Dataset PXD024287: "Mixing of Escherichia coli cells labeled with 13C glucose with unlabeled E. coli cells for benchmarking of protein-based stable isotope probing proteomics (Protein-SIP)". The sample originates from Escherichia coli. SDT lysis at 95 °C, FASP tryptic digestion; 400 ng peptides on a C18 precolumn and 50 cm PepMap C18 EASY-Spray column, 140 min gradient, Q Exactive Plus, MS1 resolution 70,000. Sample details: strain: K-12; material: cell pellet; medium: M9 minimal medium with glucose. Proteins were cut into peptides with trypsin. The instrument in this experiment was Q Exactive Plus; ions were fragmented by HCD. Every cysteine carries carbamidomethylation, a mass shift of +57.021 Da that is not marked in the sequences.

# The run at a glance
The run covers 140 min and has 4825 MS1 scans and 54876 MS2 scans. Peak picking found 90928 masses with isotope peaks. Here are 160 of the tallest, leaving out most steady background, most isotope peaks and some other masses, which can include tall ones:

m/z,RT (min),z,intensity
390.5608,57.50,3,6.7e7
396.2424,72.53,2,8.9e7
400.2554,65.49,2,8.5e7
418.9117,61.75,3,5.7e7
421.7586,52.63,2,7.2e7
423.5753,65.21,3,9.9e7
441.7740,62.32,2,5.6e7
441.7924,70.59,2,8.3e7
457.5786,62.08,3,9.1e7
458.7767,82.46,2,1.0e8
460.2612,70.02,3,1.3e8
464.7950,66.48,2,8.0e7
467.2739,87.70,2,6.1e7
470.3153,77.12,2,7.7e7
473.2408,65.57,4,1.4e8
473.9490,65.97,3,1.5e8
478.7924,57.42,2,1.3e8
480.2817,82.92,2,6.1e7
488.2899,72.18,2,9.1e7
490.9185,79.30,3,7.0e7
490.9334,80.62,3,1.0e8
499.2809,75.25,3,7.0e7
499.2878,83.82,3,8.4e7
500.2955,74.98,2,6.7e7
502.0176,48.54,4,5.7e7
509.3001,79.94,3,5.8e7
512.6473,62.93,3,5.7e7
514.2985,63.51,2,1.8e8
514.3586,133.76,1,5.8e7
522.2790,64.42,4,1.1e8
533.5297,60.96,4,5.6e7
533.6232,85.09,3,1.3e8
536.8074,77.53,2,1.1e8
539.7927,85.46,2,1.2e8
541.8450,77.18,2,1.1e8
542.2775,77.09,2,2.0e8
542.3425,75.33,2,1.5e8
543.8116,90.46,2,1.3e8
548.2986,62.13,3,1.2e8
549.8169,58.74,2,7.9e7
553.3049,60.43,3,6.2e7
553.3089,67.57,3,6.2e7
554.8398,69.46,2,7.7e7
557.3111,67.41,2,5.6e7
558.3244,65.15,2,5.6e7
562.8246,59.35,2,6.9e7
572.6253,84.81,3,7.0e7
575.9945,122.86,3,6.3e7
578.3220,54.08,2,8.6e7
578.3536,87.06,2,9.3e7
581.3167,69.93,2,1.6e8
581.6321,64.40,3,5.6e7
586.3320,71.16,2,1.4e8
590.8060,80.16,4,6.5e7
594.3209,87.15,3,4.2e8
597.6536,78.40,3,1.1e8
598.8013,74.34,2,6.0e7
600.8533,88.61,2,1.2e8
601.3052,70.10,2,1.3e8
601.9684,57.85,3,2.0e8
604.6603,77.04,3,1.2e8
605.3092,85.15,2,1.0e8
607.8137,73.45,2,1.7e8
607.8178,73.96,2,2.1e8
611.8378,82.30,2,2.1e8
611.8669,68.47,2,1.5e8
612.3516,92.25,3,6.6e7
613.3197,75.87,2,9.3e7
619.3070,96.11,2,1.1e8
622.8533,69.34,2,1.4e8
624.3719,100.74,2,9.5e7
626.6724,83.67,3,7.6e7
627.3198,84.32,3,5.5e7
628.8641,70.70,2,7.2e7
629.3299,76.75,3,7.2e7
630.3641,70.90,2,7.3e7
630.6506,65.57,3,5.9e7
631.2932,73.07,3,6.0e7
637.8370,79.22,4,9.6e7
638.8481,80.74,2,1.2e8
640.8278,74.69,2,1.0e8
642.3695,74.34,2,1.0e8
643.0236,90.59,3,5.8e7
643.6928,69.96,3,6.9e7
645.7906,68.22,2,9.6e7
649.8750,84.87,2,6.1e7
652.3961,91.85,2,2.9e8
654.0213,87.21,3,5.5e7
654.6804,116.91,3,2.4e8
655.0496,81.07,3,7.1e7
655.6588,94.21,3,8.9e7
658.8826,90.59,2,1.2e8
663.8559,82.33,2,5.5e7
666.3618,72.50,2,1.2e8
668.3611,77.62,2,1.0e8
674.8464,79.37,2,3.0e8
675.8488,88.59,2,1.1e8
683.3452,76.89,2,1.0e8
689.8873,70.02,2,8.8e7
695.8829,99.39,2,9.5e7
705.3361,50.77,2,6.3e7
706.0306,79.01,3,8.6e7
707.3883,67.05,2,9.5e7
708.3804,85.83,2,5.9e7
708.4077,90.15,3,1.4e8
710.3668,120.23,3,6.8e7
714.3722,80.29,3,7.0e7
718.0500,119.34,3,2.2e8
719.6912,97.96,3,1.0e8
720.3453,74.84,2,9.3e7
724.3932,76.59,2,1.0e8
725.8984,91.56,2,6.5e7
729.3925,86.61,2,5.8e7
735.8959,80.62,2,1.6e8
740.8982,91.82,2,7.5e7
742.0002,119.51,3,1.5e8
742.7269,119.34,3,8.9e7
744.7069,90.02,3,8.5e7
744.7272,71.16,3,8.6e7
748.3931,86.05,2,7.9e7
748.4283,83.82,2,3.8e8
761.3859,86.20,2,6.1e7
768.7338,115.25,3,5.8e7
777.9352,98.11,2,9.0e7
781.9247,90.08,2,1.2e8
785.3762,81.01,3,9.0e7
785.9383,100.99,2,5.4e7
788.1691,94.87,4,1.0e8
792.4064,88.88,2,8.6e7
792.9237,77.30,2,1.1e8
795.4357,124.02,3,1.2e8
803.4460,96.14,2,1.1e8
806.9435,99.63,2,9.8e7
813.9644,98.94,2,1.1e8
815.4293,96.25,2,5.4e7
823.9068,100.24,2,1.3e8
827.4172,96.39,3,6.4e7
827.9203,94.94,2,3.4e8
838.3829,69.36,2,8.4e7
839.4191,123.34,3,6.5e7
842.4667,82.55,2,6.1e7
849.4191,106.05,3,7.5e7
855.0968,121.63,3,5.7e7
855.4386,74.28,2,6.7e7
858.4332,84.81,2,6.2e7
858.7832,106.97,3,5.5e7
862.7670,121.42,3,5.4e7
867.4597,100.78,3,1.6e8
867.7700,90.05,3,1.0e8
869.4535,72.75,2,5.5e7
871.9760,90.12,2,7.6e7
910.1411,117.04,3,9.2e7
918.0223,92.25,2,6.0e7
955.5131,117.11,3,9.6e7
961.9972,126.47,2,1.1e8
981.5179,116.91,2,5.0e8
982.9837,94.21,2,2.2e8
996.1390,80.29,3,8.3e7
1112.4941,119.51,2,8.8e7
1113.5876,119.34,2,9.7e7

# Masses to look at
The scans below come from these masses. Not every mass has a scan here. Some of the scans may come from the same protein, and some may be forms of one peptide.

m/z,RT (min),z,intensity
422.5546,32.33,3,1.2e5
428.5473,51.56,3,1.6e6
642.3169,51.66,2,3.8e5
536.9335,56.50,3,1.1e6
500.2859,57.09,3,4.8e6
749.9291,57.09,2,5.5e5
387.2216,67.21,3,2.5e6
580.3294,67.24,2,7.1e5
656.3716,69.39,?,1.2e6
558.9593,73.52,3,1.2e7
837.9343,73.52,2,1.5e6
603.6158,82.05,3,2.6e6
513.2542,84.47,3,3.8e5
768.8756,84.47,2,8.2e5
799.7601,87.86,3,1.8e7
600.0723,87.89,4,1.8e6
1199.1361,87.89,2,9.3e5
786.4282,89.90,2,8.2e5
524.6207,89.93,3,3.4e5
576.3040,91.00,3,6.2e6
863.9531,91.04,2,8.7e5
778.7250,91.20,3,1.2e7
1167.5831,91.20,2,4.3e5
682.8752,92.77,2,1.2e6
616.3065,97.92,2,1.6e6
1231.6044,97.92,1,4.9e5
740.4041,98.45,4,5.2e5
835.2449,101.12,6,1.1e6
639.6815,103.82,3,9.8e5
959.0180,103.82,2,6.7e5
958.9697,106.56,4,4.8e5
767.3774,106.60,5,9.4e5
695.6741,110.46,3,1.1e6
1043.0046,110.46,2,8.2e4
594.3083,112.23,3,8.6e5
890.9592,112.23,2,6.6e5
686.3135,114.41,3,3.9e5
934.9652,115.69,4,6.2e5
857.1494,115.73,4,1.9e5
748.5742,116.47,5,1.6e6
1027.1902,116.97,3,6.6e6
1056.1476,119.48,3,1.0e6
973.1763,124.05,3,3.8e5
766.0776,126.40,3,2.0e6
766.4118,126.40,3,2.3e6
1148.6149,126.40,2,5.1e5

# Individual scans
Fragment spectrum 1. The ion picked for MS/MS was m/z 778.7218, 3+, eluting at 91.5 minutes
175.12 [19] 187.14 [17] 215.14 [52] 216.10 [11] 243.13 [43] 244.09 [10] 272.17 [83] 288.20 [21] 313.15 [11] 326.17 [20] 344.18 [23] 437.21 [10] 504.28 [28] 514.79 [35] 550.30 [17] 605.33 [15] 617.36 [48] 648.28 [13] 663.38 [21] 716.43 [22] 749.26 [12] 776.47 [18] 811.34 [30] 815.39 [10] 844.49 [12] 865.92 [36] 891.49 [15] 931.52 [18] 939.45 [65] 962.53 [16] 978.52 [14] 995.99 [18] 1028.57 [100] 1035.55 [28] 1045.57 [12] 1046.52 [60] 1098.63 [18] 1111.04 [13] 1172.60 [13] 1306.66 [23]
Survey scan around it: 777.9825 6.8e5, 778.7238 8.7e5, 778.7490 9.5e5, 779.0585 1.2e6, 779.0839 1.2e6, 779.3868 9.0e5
Peptide call: IETLFTNDLDHGPYISETLR
Conf.: 0.99
Protein: DNA-directed RNA polymerase subunit beta (rpoB, P0A8V4)
Fragment ions: 175.12 is y1, 288.20 is y2, 605.33 is y5, 978.52 is y8, 1035.55 is y9, 1172.60 is y10, 815.39 is y14^2+, 865.92 is y15^2+, 939.45 is y16^2+, 995.99 is y17^2+, 1046.52 is y18^2+, 1111.04 is y19^2+, 243.13 is b2, 344.18 is b3, 326.17 is b3-H2O, 215.14 is a2, 216.10 is int(TN)

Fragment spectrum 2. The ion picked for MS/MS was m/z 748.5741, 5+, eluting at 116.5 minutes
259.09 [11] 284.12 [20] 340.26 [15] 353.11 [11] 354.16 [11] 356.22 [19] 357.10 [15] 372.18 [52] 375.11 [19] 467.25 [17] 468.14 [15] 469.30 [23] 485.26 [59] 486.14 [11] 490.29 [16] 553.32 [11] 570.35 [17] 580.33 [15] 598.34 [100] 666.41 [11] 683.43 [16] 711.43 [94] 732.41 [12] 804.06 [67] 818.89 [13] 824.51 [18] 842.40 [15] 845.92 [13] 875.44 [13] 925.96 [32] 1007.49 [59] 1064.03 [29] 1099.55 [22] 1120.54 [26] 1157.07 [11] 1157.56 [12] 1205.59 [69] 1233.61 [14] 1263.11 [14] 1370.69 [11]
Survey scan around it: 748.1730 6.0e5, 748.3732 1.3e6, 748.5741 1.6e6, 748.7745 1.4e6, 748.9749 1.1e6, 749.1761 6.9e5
Peptide call: LIIEELLEDGSDPDALYTIEHHLSADDLETLEK selected as M+2
Conf.: 0.99
Protein: Regulator of ribonuclease activity B (rraB, P0AF91)
Fragment ions: 490.29 is y4, 732.41 is y6, 1120.54 is y10, 1233.61 is y11, 1370.69 is y12, 818.89 is y14^2+, 875.44 is y15^2+, 925.96 is y16^2+, 1007.49 is y17^2+, 1064.03 is y18^2+, 1099.55 is y19^2+, 1157.07 is y20^2+, 1205.59 is y21^2+, 804.06 is y21^3+, 1263.11 is y22^2+, 842.40 is y22^3+, 340.26 is b3, 469.30 is b4, 598.34 is b5, 711.43 is b6, 824.51 is b7, 580.33 is b5-H2O, 570.35 is a5, 683.43 is a6, 259.09 is int(EE), 284.12 is int(PDA), 354.16 is int(IEE-H2O), 356.22 is int(IIE), 372.18 is int(IEE), 375.11 is int(DGSD), 485.26 is int(IIEE)

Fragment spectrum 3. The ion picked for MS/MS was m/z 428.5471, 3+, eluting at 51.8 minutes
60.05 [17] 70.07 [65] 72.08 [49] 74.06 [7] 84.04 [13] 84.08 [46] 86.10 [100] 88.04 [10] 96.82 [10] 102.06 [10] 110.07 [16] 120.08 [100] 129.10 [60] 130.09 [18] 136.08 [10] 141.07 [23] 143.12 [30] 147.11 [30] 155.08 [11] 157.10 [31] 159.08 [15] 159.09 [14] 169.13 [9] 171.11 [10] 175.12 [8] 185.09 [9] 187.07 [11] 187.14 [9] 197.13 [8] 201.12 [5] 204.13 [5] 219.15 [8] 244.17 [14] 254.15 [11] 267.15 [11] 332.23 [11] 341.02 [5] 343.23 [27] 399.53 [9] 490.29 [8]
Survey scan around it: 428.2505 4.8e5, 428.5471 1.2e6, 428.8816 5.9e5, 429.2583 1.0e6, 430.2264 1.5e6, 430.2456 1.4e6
Peptide call: SPGVFFDSDKGK
Conf.: 0.90
Protein: DNA-directed RNA polymerase subunit beta (rpoB, P0A8V4)
Fragment ions: 147.11 is y1, 74.06 is y1^2+, 204.13 is y2, 332.23 is y3, 399.53 is y11^3+, 185.09 is b2, 129.10 is y1-H2O, 130.09 is y1-NH3, 60.05 is a1, 157.10 is a2, 254.15 is int(PGV), 70.07 is immonium P, 72.08 is immonium V, 84.08 is immonium K-NH3, 88.04 is immonium D, 120.08 is immonium F

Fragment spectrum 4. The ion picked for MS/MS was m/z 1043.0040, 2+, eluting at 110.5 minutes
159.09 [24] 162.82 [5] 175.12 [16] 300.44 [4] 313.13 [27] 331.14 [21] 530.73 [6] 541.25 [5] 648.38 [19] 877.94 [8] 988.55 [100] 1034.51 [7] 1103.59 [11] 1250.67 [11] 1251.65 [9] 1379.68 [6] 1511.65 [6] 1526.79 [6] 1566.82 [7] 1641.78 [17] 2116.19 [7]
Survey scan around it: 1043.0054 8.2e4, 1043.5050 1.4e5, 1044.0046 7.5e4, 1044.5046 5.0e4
Peptide call: GSWLDFEFDPKDNLFVR
Conf.: 0.99
Protein: DNA-directed RNA polymerase subunit beta (rpoB, P0A8V4)
Fragment ions: 175.12 is y1, 648.38 is y5, 988.55 is y8, 1103.59 is y9, 1250.67 is y10, 1379.68 is y11, 1641.78 is y13, 877.94 is y14^2+, 331.14 is b3, 313.13 is b3-H2O, 541.25 is b5-H2O, 1034.51 is prec-NH3^2+, 159.09 is immonium W

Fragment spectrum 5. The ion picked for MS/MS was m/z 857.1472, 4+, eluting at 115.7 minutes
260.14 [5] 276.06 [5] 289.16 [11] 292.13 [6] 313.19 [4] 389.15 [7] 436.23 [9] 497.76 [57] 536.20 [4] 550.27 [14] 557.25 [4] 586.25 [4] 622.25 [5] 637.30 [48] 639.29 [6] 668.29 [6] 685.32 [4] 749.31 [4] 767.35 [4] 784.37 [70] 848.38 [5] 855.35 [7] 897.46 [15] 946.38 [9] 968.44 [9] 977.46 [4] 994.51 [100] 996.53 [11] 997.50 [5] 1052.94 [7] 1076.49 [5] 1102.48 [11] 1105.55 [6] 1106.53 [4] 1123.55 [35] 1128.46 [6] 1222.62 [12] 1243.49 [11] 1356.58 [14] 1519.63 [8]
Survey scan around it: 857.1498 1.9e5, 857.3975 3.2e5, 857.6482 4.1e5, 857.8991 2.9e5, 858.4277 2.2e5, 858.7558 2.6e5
Peptide call: MKYDTSELCDIYQEDVNVVEPLFSNFGGR
Conf.: 0.99
Protein: Regulator of ribonuclease activity A (rraA, P0A8R2)
Fragment ions: 289.16 is y3, 436.23 is y4, 550.27 is y5, 637.30 is y6, 784.37 is y7, 897.46 is y8, 994.51 is y9, 497.76 is y9^2+, 1123.55 is y10, 1222.62 is y11, 260.14 is b2, 855.35 is b7, 968.44 is b8, 1128.46 is b9, 1243.49 is b10, 622.25 is b10^2+, 1356.58 is b11, 1519.63 is b12, 946.38 is b15^2+, 1052.94 is b17^2+, 1102.48 is b18^2+, 767.35 is y7-NH3, 1105.55 is y10-H2O, 1106.53 is y10-NH3, 276.06 is int(CD), 292.13 is int(YQ), 313.19 is int(VNV), 389.15 is int(LCD)

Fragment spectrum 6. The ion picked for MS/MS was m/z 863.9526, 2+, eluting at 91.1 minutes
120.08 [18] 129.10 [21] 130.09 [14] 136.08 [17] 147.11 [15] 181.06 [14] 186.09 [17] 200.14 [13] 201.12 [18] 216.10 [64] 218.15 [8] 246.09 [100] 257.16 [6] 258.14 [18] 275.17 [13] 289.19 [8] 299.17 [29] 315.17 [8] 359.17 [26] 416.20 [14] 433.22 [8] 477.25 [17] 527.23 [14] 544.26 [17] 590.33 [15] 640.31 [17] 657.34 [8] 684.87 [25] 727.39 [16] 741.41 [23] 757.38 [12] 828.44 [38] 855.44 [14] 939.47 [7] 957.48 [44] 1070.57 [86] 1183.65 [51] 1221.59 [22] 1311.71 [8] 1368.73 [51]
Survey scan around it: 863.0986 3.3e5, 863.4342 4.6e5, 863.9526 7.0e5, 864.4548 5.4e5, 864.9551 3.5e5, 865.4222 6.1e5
Peptide call: MNIGQILETHLGMAAK
Conf.: 0.99
Protein: DNA-directed RNA polymerase subunit beta (rpoB, P0A8V4)
Fragment ions: 147.11 is y1, 218.15 is y2, 289.19 is y3, 477.25 is y5, 590.33 is y6, 727.39 is y7, 828.44 is y8, 957.48 is y9, 1070.57 is y10, 1183.65 is y11, 1311.71 is y12, 1368.73 is y13, 684.87 is y13^2+, 741.41 is y14^2+, 246.09 is b2, 359.17 is b3, 416.20 is b4, 544.26 is b5, 657.34 is b6, 129.10 is y1-H2O, 130.09 is y1-NH3, 200.14 is y2-H2O, 201.12 is y2-NH3, 939.47 is y9-H2O, 527.23 is b5-NH3, 640.31 is b6-NH3, 855.44 is prec-NH3^2+, 186.09 is int(GQ), 299.17 is int(IGQ)

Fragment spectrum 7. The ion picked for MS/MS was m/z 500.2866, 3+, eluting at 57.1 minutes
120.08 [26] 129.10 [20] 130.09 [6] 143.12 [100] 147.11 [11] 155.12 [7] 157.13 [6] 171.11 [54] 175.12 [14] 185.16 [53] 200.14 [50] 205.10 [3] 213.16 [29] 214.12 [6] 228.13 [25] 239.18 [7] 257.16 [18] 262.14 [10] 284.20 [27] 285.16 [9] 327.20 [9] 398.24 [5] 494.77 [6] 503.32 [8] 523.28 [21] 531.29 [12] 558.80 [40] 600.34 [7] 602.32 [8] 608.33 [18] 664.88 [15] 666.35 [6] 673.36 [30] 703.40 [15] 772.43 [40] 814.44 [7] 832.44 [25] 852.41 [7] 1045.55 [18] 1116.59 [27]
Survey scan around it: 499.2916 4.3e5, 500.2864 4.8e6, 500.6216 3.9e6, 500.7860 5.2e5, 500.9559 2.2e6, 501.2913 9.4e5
Peptide call: AVLVAGGVEAEKLDK
Conf.: 0.99
Protein: DNA-directed RNA polymerase subunit beta (rpoB, P0A8V4)
Fragment ions: 147.11 is y1, 262.14 is y2, 503.32 is y4, 703.40 is y6, 832.44 is y7, 494.77 is y9^2+, 1045.55 is y10, 523.28 is y10^2+, 1116.59 is y11, 558.80 is y11^2+, 608.33 is y12^2+, 664.88 is y13^2+, 171.11 is b2, 284.20 is b3, 129.10 is y1-H2O, 130.09 is y1-NH3, 143.12 is a2, 185.16 is int(VL-CO), 213.16 is int(VL), 214.12 is int(GGV), 285.16 is int(VAGG)
Another precursor seems to contribute: NIVAAGLADR (2+), giving 175.12 is y1, 228.13 is b2, 327.20 is b3, 398.24 is b4, 531.29 is y5, 602.32 is y6, 673.36 is y7, 772.43 is y8

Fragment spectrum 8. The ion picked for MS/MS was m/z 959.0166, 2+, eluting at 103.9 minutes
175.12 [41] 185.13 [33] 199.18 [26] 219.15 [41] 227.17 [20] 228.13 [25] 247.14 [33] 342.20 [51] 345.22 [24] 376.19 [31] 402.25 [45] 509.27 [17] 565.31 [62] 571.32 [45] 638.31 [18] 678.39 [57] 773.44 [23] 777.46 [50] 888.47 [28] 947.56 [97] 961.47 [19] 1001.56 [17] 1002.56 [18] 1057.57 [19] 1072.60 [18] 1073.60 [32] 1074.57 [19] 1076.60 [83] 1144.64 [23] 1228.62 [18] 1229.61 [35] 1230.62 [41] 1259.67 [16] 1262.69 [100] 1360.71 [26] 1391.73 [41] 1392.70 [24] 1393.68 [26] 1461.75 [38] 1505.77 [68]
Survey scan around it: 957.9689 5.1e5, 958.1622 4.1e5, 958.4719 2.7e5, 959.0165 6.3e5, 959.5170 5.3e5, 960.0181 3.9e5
Peptide call: LAVQNEWEGLVIYGAVR
Conf.: 0.99
Protein: Regulator of ribonuclease activity A (rraA, P0A8R2)
Fragment ions: 175.12 is y1, 345.22 is y3, 402.25 is y4, 565.31 is y5, 678.39 is y6, 777.46 is y7, 947.56 is y9, 1076.60 is y10, 1262.69 is y11, 1391.73 is y12, 1505.77 is y13, 185.13 is b2, 509.27 is b5-NH3, 638.31 is b6-NH3, 228.13 is int(VQ)

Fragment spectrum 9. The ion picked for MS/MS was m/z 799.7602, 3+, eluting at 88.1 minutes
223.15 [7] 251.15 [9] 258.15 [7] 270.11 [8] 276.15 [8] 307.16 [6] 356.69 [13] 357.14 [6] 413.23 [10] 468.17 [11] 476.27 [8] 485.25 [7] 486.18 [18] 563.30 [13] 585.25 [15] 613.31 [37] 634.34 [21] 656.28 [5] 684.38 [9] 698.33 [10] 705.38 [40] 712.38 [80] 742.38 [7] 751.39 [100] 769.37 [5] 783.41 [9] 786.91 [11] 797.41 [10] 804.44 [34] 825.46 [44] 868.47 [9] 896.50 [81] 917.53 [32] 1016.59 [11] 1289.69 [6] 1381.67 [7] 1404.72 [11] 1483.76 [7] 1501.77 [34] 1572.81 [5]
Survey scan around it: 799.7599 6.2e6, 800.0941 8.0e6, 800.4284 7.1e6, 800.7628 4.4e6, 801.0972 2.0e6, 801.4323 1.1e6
Peptide call: HIYAQVIAPN[Deamidated]GSEVLVAASTVEK
Conf.: 0.98
Protein: Large ribosomal subunit protein uL18 (rplR, P0C020)
Fragment ions: 276.15 is y2, 476.27 is y4, 563.30 is y5, 634.34 is y6, 705.38 is y7, 804.44 is y8, 917.53 is y9, 1016.59 is y10, 1289.69 is y13, 1404.72 is y14, 1501.77 is y15, 751.39 is y15^2+, 1572.81 is y16, 786.91 is y16^2+, 251.15 is b2, 485.25 is b4, 613.31 is b5, 307.16 is b5^2+, 712.38 is b6, 356.69 is b6^2+, 825.46 is b7, 413.23 is b7^2+, 896.50 is b8, 1381.67 is b13, 797.41 is b15^2+, 258.15 is y2-H2O, 1483.76 is y15-H2O, 742.38 is y15-H2O^2+, 223.15 is a2, 684.38 is a6, 270.11 is int(PN[Deamidated]G), 357.14 is int(PN[Deamidated]GS), 486.18 is int(PN[Deamidated]GSE), 585.25 is int(PN[Deamidated]GSEV)

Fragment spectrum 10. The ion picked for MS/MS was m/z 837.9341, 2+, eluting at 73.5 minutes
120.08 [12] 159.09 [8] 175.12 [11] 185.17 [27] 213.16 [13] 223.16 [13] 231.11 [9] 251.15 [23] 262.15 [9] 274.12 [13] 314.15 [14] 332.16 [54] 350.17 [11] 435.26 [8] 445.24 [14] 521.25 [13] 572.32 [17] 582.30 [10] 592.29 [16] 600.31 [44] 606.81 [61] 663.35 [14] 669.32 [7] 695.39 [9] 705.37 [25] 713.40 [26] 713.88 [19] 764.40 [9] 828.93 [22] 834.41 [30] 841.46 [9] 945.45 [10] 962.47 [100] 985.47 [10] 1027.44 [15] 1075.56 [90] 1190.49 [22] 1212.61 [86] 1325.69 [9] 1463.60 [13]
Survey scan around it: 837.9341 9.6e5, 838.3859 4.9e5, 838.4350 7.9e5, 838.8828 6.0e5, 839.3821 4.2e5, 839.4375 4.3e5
Peptide call: FTTIHIQELACVSR
Conf.: 0.99
Protein: DNA-directed RNA polymerase subunit beta (rpoB, P0A8V4)
Fragment ions: 175.12 is y1, 262.15 is y2, 521.25 is y4, 592.29 is y5, 705.37 is y6, 834.41 is y7, 962.47 is y8, 1075.56 is y9, 1212.61 is y10, 606.81 is y10^2+, 1325.69 is y11, 663.35 is y11^2+, 713.88 is y12^2+, 764.40 is y13^2+, 350.17 is b3, 600.31 is b5, 713.40 is b6, 841.46 is b7, 945.45 is y8-NH3, 231.11 is b2-H2O, 332.16 is b3-H2O, 445.24 is b4-H2O, 582.30 is b5-H2O, 695.39 is b6-H2O, 572.32 is a5, 828.93 is prec-H2O^2+, 223.16 is int(IH-CO), 251.15 is int(IH), 120.08 is immonium F
Another precursor seems to contribute: LVSWYDNETGYSNK (2+), giving 213.16 is b2, 669.32 is y6, 1027.44 is y9, 1190.49 is y10, 1463.60 is y12

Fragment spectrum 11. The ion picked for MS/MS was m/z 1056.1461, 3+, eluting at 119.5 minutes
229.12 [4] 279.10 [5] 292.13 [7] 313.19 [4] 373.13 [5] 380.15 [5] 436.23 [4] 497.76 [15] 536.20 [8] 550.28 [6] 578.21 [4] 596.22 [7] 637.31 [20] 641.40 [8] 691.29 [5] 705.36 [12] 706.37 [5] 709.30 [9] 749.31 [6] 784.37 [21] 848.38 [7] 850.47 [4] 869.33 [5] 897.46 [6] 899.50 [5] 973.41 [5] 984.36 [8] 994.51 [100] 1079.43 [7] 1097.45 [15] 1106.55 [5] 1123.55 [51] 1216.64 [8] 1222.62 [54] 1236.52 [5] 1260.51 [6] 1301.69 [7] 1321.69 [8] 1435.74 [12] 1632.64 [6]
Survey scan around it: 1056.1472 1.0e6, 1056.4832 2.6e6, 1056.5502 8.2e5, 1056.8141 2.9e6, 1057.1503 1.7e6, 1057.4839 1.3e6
Against scan 5, this peptide measures about 259.14 Da lighter. The peaks in common include scan 5's y5, y6, y7, y8, y9, y9^2+, y10 and y11. Moved by the same mass: that scan's b8 to 709.30 (b6 here), b9 to 869.33 (b7 here), b10 to 984.36 (b8 here), b11 to 1097.45 (b9 here), b12 to 1260.51 (b10 here).
Peptide call: YDTSELCDIYQEDVNVVEPLFSNFGGR
Conf.: 0.99
Protein: Regulator of ribonuclease activity A (rraA, P0A8R2)
Fragment ions: 436.23 is y4, 550.28 is y5, 637.31 is y6, 784.37 is y7, 897.46 is y8, 994.51 is y9, 497.76 is y9^2+, 1123.55 is y10, 1222.62 is y11, 1321.69 is y12, 1435.74 is y13, 279.10 is b2, 380.15 is b3, 596.22 is b5, 709.30 is b6, 869.33 is b7, 984.36 is b8, 1097.45 is b9, 1260.51 is b10, 1632.64 is b13, 578.21 is b5-H2O, 691.29 is b6-H2O, 1079.43 is b9-H2O, 229.12 is int(DI), 292.13 is int(YQ), 313.19 is int(VNV), 373.13 is int(QED), 536.20 is int(YQED)

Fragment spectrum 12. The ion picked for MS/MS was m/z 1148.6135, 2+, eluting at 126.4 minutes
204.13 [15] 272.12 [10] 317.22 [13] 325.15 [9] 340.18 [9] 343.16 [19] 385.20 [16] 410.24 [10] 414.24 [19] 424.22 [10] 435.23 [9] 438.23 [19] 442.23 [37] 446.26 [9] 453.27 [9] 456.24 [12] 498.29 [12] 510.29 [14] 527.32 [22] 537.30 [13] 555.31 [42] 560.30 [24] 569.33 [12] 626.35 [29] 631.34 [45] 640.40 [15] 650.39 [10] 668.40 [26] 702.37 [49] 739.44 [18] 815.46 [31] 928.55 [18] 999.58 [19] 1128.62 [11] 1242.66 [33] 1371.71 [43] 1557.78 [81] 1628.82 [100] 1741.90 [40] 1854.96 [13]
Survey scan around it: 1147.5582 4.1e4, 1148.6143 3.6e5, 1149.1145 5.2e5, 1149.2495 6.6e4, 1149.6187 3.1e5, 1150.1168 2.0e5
Peptide call: GIGDVLIAWENEALLAANELGK
Conf.: 0.99
Protein: Sulfate-binding protein (sbp, P0AG78)
Fragment ions: 204.13 is y2, 317.22 is y3, 446.26 is y4, 560.30 is y5, 631.34 is y6, 702.37 is y7, 815.46 is y8, 928.55 is y9, 999.58 is y10, 1128.62 is y11, 1242.66 is y12, 1371.71 is y13, 1557.78 is y14, 1628.82 is y15, 1741.90 is y16, 343.16 is b4, 442.23 is b5, 555.31 is b6, 668.40 is b7, 325.15 is b4-H2O, 424.22 is b5-H2O, 537.30 is b6-H2O, 650.39 is b7-H2O, 414.24 is a5, 527.32 is a6, 640.40 is a7, 272.12 is int(GDV), 385.20 is int(IGDV)

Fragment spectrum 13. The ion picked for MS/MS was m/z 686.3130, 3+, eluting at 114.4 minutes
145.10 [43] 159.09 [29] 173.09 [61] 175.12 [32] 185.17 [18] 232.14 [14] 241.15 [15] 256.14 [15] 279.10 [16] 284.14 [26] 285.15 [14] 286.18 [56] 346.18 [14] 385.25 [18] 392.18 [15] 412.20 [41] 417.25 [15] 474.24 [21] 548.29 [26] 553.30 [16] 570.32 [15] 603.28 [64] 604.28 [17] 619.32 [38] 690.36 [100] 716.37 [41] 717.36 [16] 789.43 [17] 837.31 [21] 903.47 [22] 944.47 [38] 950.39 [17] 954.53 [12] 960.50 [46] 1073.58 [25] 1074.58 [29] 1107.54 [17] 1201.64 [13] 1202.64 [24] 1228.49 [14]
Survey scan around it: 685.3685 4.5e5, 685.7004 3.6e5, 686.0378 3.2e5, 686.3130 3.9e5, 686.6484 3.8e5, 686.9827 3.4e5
Peptide call: CFEDN[Deamidated]GLLYDLLEQNGR
Conf.: 0.90
Protein: Regulator of ribonuclease activity A (rraA, P0A8R2)
Fragment ions: 175.12 is y1, 232.14 is y2, 346.18 is y3, 474.24 is y4, 603.28 is y5, 716.37 is y6, 944.47 is y8, 1107.54 is y9, 837.31 is b7, 950.39 is b8, 1228.49 is b10, 392.18 is int(LYD)

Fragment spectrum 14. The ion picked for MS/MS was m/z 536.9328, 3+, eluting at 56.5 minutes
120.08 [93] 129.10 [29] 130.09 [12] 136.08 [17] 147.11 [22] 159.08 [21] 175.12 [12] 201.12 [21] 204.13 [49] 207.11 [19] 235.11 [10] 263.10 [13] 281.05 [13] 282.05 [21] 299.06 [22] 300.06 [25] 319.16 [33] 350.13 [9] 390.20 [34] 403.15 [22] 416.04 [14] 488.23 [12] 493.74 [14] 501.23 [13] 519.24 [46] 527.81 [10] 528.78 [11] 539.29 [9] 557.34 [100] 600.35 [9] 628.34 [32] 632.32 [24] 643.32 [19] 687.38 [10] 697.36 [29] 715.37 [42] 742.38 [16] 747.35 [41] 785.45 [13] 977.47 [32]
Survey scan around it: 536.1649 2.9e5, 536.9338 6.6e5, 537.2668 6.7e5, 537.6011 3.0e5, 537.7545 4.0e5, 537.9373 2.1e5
Peptide call: LRGETASFDIEAN[Deamidated]GK
Conf.: 0.99
Protein: DNA-directed RNA polymerase subunit beta (rpoB, P0A8V4)
Fragment ions: 147.11 is y1, 204.13 is y2, 319.16 is y3, 390.20 is y4, 519.24 is y5, 632.32 is y6, 747.35 is y7, 628.34 is b6, 715.37 is b7, 977.47 is b9, 129.10 is y1-H2O, 130.09 is y1-NH3, 501.23 is y5-H2O, 539.29 is b5-H2O, 697.36 is b7-H2O, 600.35 is a6, 687.38 is a7, 159.08 is int(AS), 207.11 is int(SF-CO), 235.11 is int(SF), 263.10 is int(FD), 350.13 is int(SFD), 120.08 is immonium F

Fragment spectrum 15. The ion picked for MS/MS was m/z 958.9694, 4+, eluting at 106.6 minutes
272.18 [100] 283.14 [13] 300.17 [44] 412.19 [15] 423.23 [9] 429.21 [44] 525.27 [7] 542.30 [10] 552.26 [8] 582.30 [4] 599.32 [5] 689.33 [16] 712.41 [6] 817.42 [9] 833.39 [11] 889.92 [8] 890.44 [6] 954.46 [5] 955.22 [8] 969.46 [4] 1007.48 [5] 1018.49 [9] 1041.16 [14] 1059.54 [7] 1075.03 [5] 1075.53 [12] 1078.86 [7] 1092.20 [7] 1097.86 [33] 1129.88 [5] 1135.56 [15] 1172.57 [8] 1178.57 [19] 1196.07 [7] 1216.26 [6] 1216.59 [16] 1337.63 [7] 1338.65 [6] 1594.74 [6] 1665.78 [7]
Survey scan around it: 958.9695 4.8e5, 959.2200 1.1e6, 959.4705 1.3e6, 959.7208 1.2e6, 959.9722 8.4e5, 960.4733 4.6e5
Peptide call: WLELGLTDEEKQNQLEQLAEQYDELKHEFEK
Conf.: 0.99
Protein: DNA-directed RNA polymerase subunit beta (rpoB, P0A8V4)
Fragment ions: 423.23 is y3, 552.26 is y4, 689.33 is y5, 817.42 is y6, 1059.54 is y8, 1337.63 is y10, 1594.74 is y12, 1665.78 is y13, 833.39 is y13^2+, 889.92 is y14^2+, 1018.49 is y16^2+, 1075.03 is y17^2+, 1196.07 is y19^2+, 1007.48 is y24^3+, 1041.16 is y25^3+, 1078.86 is y26^3+, 1097.86 is y27^3+, 1135.56 is y28^3+, 1178.57 is y29^3+, 1216.26 is y30^3+, 300.17 is b2, 429.21 is b3, 542.30 is b4, 599.32 is b5, 712.41 is b6, 890.44 is b15-H2O^2+, 272.18 is a2, 954.46 is prec-H2O^4+, 1075.53 is y17^2+ iso1, 1216.59 is y30^3+ iso1

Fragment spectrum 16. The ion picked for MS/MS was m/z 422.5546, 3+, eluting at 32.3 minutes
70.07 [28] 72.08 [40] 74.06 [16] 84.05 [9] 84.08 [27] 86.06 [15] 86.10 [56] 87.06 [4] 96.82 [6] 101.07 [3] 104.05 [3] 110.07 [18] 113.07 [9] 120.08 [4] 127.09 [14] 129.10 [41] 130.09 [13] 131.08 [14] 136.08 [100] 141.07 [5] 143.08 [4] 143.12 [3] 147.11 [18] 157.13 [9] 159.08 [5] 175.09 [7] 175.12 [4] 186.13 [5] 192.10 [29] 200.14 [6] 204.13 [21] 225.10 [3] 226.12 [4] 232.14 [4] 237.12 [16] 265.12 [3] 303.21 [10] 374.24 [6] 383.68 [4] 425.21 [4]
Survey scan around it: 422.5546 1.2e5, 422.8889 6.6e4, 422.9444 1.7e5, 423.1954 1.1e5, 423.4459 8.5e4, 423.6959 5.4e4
Peptide call: YTGNKDAAAAVGK
Conf.: 0.90
Protein: Large ribosomal subunit protein uL18 (rplR, P0C020)
Fragment ions: 147.11 is y1, 74.06 is y1^2+, 204.13 is y2, 303.21 is y3, 374.24 is y4, 265.12 is b2, 129.10 is y1-H2O, 130.09 is y1-NH3, 186.13 is y2-H2O, 237.12 is a2, 131.08 is int(TG-CO), 141.07 is int(TG-H2O), 143.08 is int(AA), 159.08 is int(TG), 72.08 is immonium V, 84.08 is immonium K-NH3, 87.06 is immonium N, 136.08 is immonium Y

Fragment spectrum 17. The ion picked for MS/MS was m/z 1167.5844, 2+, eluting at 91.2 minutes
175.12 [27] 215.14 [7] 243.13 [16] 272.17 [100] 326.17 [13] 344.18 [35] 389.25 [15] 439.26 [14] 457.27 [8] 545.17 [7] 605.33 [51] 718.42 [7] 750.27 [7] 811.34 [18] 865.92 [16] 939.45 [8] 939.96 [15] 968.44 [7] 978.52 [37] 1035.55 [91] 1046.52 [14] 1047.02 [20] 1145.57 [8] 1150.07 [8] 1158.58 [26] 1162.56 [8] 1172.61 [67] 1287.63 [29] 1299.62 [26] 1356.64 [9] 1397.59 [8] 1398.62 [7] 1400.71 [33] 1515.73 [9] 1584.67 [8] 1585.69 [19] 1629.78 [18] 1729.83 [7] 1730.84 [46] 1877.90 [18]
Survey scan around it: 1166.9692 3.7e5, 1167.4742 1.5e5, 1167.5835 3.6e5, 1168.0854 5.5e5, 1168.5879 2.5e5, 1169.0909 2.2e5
Same neutral mass as scan 1, at another charge and at about the same time. Shared peaks include scan 1's y1, y5, y8, y9, y10, y15^2+, y16^2+ and y18^2+.
Peptide call: IETLFTNDLDHGPYISETLR
Conf.: 0.99
Protein: DNA-directed RNA polymerase subunit beta (rpoB, P0A8V4)
Fragment ions: 175.12 is y1, 389.25 is y3, 605.33 is y5, 718.42 is y6, 978.52 is y8, 1035.55 is y9, 1172.61 is y10, 1287.63 is y11, 1400.71 is y12, 1515.73 is y13, 1629.78 is y14, 1730.84 is y15, 865.92 is y15^2+, 1877.90 is y16, 939.45 is y16^2+, 1046.52 is y18^2+, 243.13 is b2, 344.18 is b3, 457.27 is b4, 1162.56 is b10, 1299.62 is b11, 1356.64 is b12, 1729.83 is b15, 326.17 is b3-H2O, 439.26 is b4-H2O, 215.14 is a2, 1158.58 is prec-H2O^2+, 939.96 is y16^2+ iso1, 1047.02 is y18^2+ iso1

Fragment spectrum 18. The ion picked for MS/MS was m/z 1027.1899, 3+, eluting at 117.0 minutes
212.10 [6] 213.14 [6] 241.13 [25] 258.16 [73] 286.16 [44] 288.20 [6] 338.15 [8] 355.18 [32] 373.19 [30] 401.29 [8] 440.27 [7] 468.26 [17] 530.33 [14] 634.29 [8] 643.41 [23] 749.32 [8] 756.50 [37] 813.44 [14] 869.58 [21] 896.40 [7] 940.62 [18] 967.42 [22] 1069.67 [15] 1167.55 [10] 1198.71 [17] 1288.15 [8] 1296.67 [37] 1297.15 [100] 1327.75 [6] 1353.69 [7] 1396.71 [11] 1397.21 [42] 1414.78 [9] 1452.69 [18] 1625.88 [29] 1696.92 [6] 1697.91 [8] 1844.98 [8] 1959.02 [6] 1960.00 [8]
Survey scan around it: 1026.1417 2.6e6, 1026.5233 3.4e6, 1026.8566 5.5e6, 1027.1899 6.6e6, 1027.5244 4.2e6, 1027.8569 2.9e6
Peptide call: none found

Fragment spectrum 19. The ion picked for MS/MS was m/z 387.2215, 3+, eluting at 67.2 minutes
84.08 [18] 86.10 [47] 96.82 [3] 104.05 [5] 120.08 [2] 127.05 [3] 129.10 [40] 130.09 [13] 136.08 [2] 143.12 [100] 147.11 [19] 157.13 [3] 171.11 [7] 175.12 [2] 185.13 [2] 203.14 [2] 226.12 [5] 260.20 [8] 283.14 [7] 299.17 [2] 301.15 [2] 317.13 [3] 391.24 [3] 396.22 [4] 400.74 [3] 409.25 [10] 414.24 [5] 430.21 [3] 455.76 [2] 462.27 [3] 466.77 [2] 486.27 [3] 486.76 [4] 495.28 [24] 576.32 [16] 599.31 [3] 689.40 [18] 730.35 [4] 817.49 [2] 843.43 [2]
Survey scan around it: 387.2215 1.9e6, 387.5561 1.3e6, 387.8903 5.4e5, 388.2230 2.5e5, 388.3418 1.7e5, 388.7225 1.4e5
Peptide call: GIGDKINAMLK
Conf.: 0.99
Protein: DNA-directed RNA polymerase subunit beta (rpoB, P0A8V4)
Fragment ions: 147.11 is y1, 260.20 is y2, 391.24 is y3, 462.27 is y4, 576.32 is y5, 689.40 is y6, 817.49 is y7, 409.25 is y7^2+, 466.77 is y8^2+, 495.28 is y9^2+, 171.11 is b2, 129.10 is y1-H2O, 130.09 is y1-NH3, 400.74 is y7-NH3^2+, 486.27 is y9-H2O^2+, 486.76 is y9-NH3^2+, 143.12 is a2, 299.17 is int(INA), 301.15 is int(GDK), 317.13 is int(NAM), 414.24 is int(IGDK), 430.21 is int(INAM), 84.08 is immonium K-NH3, 86.10 is immonium L/I, 104.05 is immonium M

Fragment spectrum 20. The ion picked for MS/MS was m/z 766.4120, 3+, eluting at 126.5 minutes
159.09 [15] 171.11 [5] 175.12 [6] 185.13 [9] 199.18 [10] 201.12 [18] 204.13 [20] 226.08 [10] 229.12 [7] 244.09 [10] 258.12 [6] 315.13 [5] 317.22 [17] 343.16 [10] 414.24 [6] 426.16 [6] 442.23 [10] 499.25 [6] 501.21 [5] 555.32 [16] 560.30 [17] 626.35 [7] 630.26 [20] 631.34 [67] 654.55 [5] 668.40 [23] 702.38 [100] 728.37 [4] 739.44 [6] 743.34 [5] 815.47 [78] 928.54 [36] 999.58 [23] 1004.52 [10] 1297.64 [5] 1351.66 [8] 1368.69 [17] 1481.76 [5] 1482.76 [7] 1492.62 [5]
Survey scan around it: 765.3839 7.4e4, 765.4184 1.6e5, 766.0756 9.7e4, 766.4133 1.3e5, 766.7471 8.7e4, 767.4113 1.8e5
Peptide call: GIGDVLIAWENEALLAANELGK selected as M+1
Conf.: 0.99
Protein: Sulfate-binding protein (sbp, P0AG78)
Fragment ions: 204.13 is y2, 317.22 is y3, 560.30 is y5, 631.34 is y6, 702.38 is y7, 815.47 is y8, 928.54 is y9, 999.58 is y10, 171.11 is b2, 343.16 is b4, 442.23 is b5, 555.32 is b6, 668.40 is b7, 739.44 is b8, 1297.64 is b12, 1368.69 is b13, 1481.76 is b14, 1351.66 is b13-NH3, 414.24 is a5, 185.13 is int(IA), 226.08 is int(EN-H2O), 244.09 is int(EN), 258.12 is int(AW), 315.13 is int(NEA), 159.09 is immonium W, 1482.76 is b14 iso1

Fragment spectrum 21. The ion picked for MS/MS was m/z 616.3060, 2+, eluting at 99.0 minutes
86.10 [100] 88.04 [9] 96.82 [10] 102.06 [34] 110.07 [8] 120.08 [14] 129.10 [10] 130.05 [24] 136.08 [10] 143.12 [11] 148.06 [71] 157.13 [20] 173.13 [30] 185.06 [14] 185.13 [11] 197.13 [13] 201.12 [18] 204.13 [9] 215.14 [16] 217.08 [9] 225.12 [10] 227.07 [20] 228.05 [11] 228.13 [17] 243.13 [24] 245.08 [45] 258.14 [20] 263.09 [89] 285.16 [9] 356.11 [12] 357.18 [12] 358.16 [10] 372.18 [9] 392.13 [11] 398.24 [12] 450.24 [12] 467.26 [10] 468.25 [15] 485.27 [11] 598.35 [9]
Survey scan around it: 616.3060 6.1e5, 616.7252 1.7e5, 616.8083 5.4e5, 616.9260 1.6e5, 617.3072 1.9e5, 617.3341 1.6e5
Peptide call: SLGINIELEDE
Conf.: 0.99
Protein: DNA-directed RNA polymerase subunit beta (rpoB, P0A8V4)
Fragment ions: 148.06 is y1, 263.09 is y2, 392.13 is y3, 201.12 is b2, 258.14 is b3, 485.27 is b5, 598.35 is b6, 130.05 is y1-H2O, 245.08 is y2-H2O, 467.26 is b5-H2O, 468.25 is b5-NH3, 173.13 is a2, 215.14 is int(IE-CO), 225.12 is int(IE-H2O), 228.13 is int(IN), 243.13 is int(IE), 285.16 is int(GIN), 357.18 is int(NIE), 358.16 is int(LED), 372.18 is int(ELE), 398.24 is int(LGIN), 86.10 is immonium L/I, 88.04 is immonium D, 102.06 is immonium E

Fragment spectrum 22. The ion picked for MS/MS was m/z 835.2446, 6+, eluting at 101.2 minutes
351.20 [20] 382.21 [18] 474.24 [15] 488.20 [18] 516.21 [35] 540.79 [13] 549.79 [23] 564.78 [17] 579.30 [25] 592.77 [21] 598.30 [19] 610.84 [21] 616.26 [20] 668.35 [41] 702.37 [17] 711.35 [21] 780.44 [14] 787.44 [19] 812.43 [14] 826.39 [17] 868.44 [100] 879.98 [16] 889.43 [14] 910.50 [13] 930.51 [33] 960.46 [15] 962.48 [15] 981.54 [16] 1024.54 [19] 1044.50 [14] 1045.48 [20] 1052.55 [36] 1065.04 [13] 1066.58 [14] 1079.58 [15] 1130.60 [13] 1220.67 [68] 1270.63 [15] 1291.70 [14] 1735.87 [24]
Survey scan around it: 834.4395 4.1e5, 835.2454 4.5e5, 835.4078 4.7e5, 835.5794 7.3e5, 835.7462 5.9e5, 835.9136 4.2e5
Peptide call: none found

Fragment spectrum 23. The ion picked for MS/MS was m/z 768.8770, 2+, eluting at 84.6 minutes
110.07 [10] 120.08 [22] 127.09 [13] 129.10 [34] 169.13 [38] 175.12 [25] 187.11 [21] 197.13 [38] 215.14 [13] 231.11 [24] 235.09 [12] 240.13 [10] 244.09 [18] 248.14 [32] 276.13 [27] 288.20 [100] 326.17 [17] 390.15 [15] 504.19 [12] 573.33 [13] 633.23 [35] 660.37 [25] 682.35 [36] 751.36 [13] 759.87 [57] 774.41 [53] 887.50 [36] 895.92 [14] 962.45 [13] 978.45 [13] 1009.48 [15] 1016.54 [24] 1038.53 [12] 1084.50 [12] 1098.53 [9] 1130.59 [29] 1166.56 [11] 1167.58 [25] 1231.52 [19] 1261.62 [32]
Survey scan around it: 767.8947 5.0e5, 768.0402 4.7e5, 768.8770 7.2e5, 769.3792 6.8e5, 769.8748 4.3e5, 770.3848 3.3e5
Peptide call: QFMNELNSGLDLR
Conf.: 0.99
Protein: Cytidine deaminase (cdd, Q8X648)
Fragment ions: 175.12 is y1, 288.20 is y2, 573.33 is y5, 660.37 is y6, 774.41 is y7, 887.50 is y8, 1016.54 is y9, 1130.59 is y10, 1261.62 is y11, 276.13 is b2, 390.15 is b3-NH3, 504.19 is b4-NH3, 633.23 is b5-NH3, 248.14 is a2, 759.87 is prec-H2O^2+, 244.09 is int(NE), 120.08 is immonium F

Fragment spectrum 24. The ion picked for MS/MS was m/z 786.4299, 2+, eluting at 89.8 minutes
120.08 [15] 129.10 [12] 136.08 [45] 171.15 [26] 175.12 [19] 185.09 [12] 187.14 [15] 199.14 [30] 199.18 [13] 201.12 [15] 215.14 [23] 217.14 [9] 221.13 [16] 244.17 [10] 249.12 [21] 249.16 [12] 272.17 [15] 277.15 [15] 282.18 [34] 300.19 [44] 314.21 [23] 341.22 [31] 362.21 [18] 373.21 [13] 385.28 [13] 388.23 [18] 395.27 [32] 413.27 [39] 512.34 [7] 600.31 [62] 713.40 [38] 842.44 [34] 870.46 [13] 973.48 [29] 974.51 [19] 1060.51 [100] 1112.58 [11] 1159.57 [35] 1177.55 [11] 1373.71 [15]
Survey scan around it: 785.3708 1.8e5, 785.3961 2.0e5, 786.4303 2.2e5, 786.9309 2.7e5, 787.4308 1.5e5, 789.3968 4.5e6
Peptide call: VVTLVSMELPDNVR
Conf.: 0.99
Protein: Sensory histidine kinase/phosphatase NtrB (glnL, P0AFB6)
Fragment ions: 175.12 is y1, 388.23 is y3, 600.31 is y5, 713.40 is y6, 842.44 is y7, 973.48 is y8, 1060.51 is y9, 1159.57 is y10, 1373.71 is y12, 199.14 is b2, 300.19 is b3, 413.27 is b4, 512.34 is b5, 282.18 is b3-H2O, 395.27 is b4-H2O, 171.15 is a2, 385.28 is a4, 187.14 is int(TL-CO), 201.12 is int(VT), 215.14 is int(TL), 314.21 is int(VTL)
Another precursor seems to contribute: TFLVEIGTEELPPK (2+), giving 244.17 is y2, 249.12 is b2, 341.22 is y3, 362.21 is b3, 870.46 is y8, 1112.58 is y10

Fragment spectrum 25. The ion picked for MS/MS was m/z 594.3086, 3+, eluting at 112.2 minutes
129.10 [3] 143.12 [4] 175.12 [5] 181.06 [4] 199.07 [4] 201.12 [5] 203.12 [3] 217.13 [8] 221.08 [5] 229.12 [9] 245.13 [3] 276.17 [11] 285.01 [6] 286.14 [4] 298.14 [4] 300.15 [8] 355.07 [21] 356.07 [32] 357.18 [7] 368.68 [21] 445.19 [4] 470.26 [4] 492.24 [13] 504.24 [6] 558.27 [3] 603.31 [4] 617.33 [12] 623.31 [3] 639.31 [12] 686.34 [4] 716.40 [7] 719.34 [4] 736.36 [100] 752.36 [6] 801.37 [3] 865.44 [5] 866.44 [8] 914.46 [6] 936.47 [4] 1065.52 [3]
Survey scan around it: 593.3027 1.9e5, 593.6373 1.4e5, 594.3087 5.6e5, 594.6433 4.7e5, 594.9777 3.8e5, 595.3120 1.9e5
Peptide call: IDAVAFVESIPFSETR
Conf.: 0.99
Protein: Soluble lytic murein transglycosylase (slt, P0AGC4)
Fragment ions: 175.12 is y1, 276.17 is y2, 492.24 is y4, 639.31 is y5, 736.36 is y6, 368.68 is y6^2+, 936.47 is y8, 1065.52 is y9, 229.12 is b2, 300.15 is b3, 470.26 is b5, 617.33 is b6, 716.40 is b7, 719.34 is y6-NH3, 914.46 is b9-H2O, 201.12 is a2, 217.13 is int(PF-CO), 245.13 is int(PF), 286.14 is int(DAV), 357.18 is int(DAVA)

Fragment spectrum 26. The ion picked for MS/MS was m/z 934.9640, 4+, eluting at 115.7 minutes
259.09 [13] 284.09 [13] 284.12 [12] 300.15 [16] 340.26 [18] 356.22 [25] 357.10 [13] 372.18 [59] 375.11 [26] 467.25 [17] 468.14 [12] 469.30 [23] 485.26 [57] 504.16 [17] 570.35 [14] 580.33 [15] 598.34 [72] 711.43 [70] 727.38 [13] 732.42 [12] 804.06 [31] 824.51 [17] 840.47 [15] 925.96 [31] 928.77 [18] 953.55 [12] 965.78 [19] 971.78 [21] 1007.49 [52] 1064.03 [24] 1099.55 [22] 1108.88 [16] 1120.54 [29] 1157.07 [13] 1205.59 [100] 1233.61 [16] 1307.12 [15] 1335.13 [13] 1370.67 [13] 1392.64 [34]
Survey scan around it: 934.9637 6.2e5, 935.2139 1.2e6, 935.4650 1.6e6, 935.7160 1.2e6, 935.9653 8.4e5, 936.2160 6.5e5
Peptide call: LIIEELLEDGSDPDALYTIEHHLSADDLETLEK
Conf.: 0.99
Protein: Regulator of ribonuclease activity B (rraB, P0AF91)
Fragment ions: 732.42 is y6, 1120.54 is y10, 1233.61 is y11, 1370.67 is y12, 925.96 is y16^2+, 1007.49 is y17^2+, 1064.03 is y18^2+, 1099.55 is y19^2+, 1157.07 is y20^2+, 1205.59 is y21^2+, 804.06 is y21^3+, 1335.13 is y24^2+, 1392.64 is y25^2+, 928.77 is y25^3+, 971.78 is y26^3+, 340.26 is b3, 469.30 is b4, 598.34 is b5, 711.43 is b6, 824.51 is b7, 953.55 is b8, 580.33 is b5-H2O, 570.35 is a5, 259.09 is int(EE), 284.12 is int(PDA), 300.15 is int(DAL), 356.22 is int(IIE), 372.18 is int(IEE), 375.11 is int(DGSD), 485.26 is int(IIEE)

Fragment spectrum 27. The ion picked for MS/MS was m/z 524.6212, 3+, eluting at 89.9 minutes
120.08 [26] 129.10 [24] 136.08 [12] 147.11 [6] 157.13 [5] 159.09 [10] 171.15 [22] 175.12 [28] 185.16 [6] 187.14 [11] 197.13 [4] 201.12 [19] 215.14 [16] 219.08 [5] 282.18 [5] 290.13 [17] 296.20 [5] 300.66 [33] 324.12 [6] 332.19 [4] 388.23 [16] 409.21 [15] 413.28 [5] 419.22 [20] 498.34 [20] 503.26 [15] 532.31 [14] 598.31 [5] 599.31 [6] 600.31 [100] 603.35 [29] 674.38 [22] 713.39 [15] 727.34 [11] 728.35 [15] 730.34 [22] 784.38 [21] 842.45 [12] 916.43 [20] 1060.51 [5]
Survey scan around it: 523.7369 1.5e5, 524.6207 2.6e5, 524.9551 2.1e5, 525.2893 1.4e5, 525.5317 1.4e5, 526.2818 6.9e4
Same neutral mass as scan 24, at another charge and at about the same time. The peaks in common include that scan's b4, y1, y3, y5, y6 and y9.
Peptide call: VVTLVSMELPDNVR
Conf.: 0.99
Protein: Sensory histidine kinase/phosphatase NtrB (glnL, P0AFB6)
Fragment ions: 175.12 is y1, 388.23 is y3, 503.26 is y4, 600.31 is y5, 300.66 is y5^2+, 713.39 is y6, 1060.51 is y9, 413.28 is b4, 282.18 is b3-H2O, 171.15 is a2

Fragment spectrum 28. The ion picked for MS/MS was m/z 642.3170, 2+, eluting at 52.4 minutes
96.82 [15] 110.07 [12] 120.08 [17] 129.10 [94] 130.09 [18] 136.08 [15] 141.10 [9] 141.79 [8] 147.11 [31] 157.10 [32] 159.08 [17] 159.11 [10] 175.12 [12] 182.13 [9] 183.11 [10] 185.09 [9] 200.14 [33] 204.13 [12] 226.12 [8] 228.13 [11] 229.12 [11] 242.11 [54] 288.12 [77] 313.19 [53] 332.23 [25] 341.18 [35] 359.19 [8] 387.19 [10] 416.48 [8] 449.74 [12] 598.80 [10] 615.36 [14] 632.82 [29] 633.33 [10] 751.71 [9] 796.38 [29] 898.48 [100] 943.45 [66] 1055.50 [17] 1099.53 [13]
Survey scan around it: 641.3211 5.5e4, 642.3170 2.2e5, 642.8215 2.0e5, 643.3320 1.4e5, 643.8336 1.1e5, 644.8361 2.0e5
The same neutral mass as scan 3, in a different charge state. The peaks in common include that scan's b2, y1, y2 and y3.
Peptide call: SPGVFFDSDKGK
Conf.: 0.99
Protein: DNA-directed RNA polymerase subunit beta (rpoB, P0A8V4)
Fragment ions: 147.11 is y1, 204.13 is y2, 332.23 is y3, 796.38 is y7, 943.45 is y8, 598.80 is y11^2+, 185.09 is b2, 242.11 is b3, 341.18 is b4, 129.10 is y1-H2O, 130.09 is y1-NH3, 157.10 is a2, 313.19 is a4, 120.08 is immonium F

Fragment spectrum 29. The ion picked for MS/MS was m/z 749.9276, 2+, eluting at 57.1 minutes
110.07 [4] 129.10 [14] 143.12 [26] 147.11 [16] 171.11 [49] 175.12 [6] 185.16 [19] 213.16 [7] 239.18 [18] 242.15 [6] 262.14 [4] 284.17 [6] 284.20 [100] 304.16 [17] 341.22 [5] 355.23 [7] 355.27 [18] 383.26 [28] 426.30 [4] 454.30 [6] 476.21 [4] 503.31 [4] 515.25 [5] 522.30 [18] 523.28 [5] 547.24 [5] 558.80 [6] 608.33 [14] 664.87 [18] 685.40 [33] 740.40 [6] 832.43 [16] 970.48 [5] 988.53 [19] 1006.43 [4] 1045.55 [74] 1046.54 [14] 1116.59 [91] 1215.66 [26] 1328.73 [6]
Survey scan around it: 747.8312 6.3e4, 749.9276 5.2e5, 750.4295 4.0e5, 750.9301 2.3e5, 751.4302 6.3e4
Same neutral mass as scan 7, at another charge and at about the same time. Shared peaks include scan 7's y4, y7, y10, y10^2+, y11, y11^2+, y12^2+ and y13^2+.
Peptide call: AVLVAGGVEAEKLDK
Conf.: 0.99
Protein: DNA-directed RNA polymerase subunit beta (rpoB, P0A8V4)
Fragment ions: 147.11 is y1, 262.14 is y2, 503.31 is y4, 832.43 is y7, 988.53 is y9, 1045.55 is y10, 523.28 is y10^2+, 1116.59 is y11, 558.80 is y11^2+, 1215.66 is y12, 608.33 is y12^2+, 1328.73 is y13, 664.87 is y13^2+, 171.11 is b2, 284.20 is b3, 383.26 is b4, 454.30 is b5, 129.10 is y1-H2O, 143.12 is a2, 355.27 is a4, 426.30 is a5, 185.16 is int(VL-CO), 213.16 is int(VL), 341.22 is int(LVAG)

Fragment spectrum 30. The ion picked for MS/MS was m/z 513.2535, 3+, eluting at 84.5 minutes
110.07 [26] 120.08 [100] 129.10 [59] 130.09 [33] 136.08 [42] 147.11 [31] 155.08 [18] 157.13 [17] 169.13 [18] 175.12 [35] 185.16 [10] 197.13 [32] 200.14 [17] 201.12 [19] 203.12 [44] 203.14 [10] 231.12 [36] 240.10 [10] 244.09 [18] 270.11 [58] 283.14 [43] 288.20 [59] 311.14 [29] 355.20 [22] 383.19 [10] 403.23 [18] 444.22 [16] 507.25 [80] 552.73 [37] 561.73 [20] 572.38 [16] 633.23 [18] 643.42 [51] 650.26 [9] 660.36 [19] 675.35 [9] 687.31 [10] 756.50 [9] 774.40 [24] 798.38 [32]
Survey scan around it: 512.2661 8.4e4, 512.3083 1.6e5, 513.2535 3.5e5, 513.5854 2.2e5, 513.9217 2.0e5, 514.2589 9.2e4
Peptide call: QFMNELNSGLDLR selected as M+1
Conf.: 0.99
Protein: Cytidine deaminase (cdd, Q8X648)
Fragment ions: 175.12 is y1, 288.20 is y2, 403.23 is y3, 660.36 is y6, 774.40 is y7, 650.26 is b5, 633.23 is b5-NH3, 507.25 is prec-NH3^3+, 120.08 is immonium F

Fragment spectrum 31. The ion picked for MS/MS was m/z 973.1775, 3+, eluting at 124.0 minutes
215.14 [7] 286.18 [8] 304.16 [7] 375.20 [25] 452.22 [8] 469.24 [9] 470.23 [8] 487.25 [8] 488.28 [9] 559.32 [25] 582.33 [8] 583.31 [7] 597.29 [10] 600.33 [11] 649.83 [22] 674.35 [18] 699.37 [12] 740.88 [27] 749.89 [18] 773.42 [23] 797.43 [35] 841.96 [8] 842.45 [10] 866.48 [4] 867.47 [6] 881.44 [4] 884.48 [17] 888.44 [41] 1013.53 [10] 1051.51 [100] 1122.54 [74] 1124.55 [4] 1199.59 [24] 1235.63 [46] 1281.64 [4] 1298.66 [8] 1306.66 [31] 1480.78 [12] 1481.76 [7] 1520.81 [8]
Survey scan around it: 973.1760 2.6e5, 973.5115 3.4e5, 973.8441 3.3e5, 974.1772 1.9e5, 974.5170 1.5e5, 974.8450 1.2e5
Peptide call: QATSVINGIEADVVTLALAYDVDAIAER
Conf.: 0.99
Protein: Sulfate-binding protein (sbp, P0AG78)
Fragment ions: 304.16 is y2, 375.20 is y3, 488.28 is y4, 559.32 is y5, 674.35 is y6, 773.42 is y7, 888.44 is y8, 1051.51 is y9, 1122.54 is y10, 1235.63 is y11, 1306.66 is y12, 1520.81 is y14, 487.25 is b5, 600.33 is b6, 884.48 is b9, 1013.53 is b10, 1199.59 is b12, 1298.66 is b13, 469.24 is b5-H2O, 470.23 is b5-NH3, 582.33 is b6-H2O, 583.31 is b6-NH3, 866.48 is b9-H2O, 867.47 is b9-NH3, 1281.64 is b13-NH3, 1480.78 is b15-H2O, 1481.76 is b15-NH3, 215.14 is int(TL), 286.18 is int(TLA)

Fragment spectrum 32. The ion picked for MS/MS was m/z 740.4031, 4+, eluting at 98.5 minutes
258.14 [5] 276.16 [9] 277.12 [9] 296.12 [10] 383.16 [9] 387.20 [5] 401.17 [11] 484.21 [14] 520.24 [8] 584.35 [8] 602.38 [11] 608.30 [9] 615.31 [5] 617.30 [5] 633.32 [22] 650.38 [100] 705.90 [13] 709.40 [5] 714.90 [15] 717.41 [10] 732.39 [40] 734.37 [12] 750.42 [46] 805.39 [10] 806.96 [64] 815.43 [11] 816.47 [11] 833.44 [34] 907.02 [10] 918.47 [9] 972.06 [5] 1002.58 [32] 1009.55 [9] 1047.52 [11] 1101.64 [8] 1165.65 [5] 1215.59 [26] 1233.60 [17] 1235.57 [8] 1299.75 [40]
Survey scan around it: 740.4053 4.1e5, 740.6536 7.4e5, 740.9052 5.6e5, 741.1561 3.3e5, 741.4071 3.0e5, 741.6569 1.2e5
Peptide call: DKFEIVTPSESILAEPTVSVVDKVVEK
Conf.: 0.99
Protein: Sulfate-binding protein (sbp, P0AG78)
Fragment ions: 276.16 is y2, 602.38 is y5, 717.41 is y6, 816.47 is y7, 1002.58 is y9, 1101.64 is y10, 1299.75 is y12, 650.38 is y12^2+, 714.90 is y13^2+, 750.42 is y14^2+, 806.96 is y15^2+, 907.02 is y17^2+, 709.40 is y20^3+, 520.24 is b4, 633.32 is b5, 732.39 is b6, 833.44 is b7, 1233.60 is b11, 617.30 is b11^2+, 258.14 is y2-H2O, 705.90 is y13-H2O^2+, 615.31 is b5-H2O, 815.43 is b7-H2O, 1215.59 is b11-H2O, 608.30 is b11-H2O^2+, 277.12 is int(FE), 401.17 is int(PSES)

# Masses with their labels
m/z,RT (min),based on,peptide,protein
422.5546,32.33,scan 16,YTGNKDAAAAVGK,rplR
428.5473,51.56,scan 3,SPGVFFDSDKGK,rpoB
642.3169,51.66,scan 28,SPGVFFDSDKGK,rpoB
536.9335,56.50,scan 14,LRGETASFDIEAN[Deamidated]GK,rpoB
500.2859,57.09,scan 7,AVLVAGGVEAEKLDK,rpoB
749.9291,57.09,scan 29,AVLVAGGVEAEKLDK,rpoB
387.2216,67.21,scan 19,GIGDKINAMLK,rpoB
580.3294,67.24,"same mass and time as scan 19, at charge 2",GIGDKINAMLK,rpoB
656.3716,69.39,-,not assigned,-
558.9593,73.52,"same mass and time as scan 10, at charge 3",FTTIHIQELACVSR,rpoB
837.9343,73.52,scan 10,FTTIHIQELACVSR,rpoB
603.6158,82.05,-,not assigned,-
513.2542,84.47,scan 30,QFMNELNSGLDLR selected as M+1,cdd
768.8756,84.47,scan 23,QFMNELNSGLDLR,cdd
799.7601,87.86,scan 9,HIYAQVIAPN[Deamidated]GSEVLVAASTVEK,rplR
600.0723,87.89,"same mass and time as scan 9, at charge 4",HIYAQVIAPN[Deamidated]GSEVLVAASTVEK,rplR
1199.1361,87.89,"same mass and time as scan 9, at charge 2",HIYAQVIAPN[Deamidated]GSEVLVAASTVEK,rplR
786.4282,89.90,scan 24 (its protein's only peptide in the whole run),VVTLVSMELPDNVR,glnL (rests on one peptide)
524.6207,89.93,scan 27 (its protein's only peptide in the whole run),VVTLVSMELPDNVR,glnL (rests on one peptide)
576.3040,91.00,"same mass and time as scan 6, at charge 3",MNIGQILETHLGMAAK,rpoB
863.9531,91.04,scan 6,MNIGQILETHLGMAAK,rpoB
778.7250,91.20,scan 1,IETLFTNDLDHGPYISETLR,rpoB
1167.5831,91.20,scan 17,IETLFTNDLDHGPYISETLR,rpoB
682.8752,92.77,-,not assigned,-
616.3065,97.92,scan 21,SLGINIELEDE,rpoB
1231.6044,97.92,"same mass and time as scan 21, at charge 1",SLGINIELEDE,rpoB
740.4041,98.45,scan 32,DKFEIVTPSESILAEPTVSVVDKVVEK,sbp
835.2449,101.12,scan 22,not assigned,-
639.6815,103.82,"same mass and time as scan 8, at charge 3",LAVQNEWEGLVIYGAVR,rraA
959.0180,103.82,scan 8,LAVQNEWEGLVIYGAVR,rraA
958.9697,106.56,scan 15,WLELGLTDEEKQNQLEQLAEQYDELKHEFEK,rpoB
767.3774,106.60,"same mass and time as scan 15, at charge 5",WLELGLTDEEKQNQLEQLAEQYDELKHEFEK,rpoB
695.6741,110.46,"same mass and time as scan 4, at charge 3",GSWLDFEFDPKDNLFVR,rpoB
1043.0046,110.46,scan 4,GSWLDFEFDPKDNLFVR,rpoB
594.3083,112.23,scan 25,IDAVAFVESIPFSETR,slt
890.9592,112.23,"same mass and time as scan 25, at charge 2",IDAVAFVESIPFSETR,slt
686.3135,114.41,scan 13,CFEDN[Deamidated]GLLYDLLEQNGR,rraA
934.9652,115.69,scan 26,LIIEELLEDGSDPDALYTIEHHLSADDLETLEK,rraB
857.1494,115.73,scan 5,MKYDTSELCDIYQEDVNVVEPLFSNFGGR,rraA
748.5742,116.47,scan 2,LIIEELLEDGSDPDALYTIEHHLSADDLETLEK selected as M+2,rraB
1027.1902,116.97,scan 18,not assigned,-
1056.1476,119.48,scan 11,YDTSELCDIYQEDVNVVEPLFSNFGGR,rraA
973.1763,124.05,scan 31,QATSVINGIEADVVTLALAYDVDAIAER,sbp
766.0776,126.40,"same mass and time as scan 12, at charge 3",GIGDVLIAWENEALLAANELGK,sbp
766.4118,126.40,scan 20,GIGDVLIAWENEALLAANELGK selected as M+1,sbp
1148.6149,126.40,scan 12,GIGDVLIAWENEALLAANELGK,sbp

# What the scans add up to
- Scans 1, 3, 4, 6, 7, 10, 14, 15, 17, 19, 21, 28 and 29: 10 peptides of DNA-directed RNA polymerase subunit beta (rpoB, P0A8V4). These scans cover residues 152-163, 181-197, 246-260, 333-352, 828-841, 977-991, 997-1027, 1107-1133 and 1332-1342 of its 1342 residues.
- Scans 5, 8, 11 and 13: 4 peptides of Regulator of ribonuclease activity A (rraA, P0A8R2). These scans cover residues 1-29, 41-57 and 81-97 of its 161 residues.
- Scans 9 and 16: 2 peptides of Large ribosomal subunit protein uL18 (rplR, P0C020). These scans cover residues 34-56 and 64-76 of its 117 residues.
- Scans 12, 20, 31 and 32: 3 peptides of Sulfate-binding protein (sbp, P0AG78). These scans cover residues 67-94 and 203-251 of its 329 residues.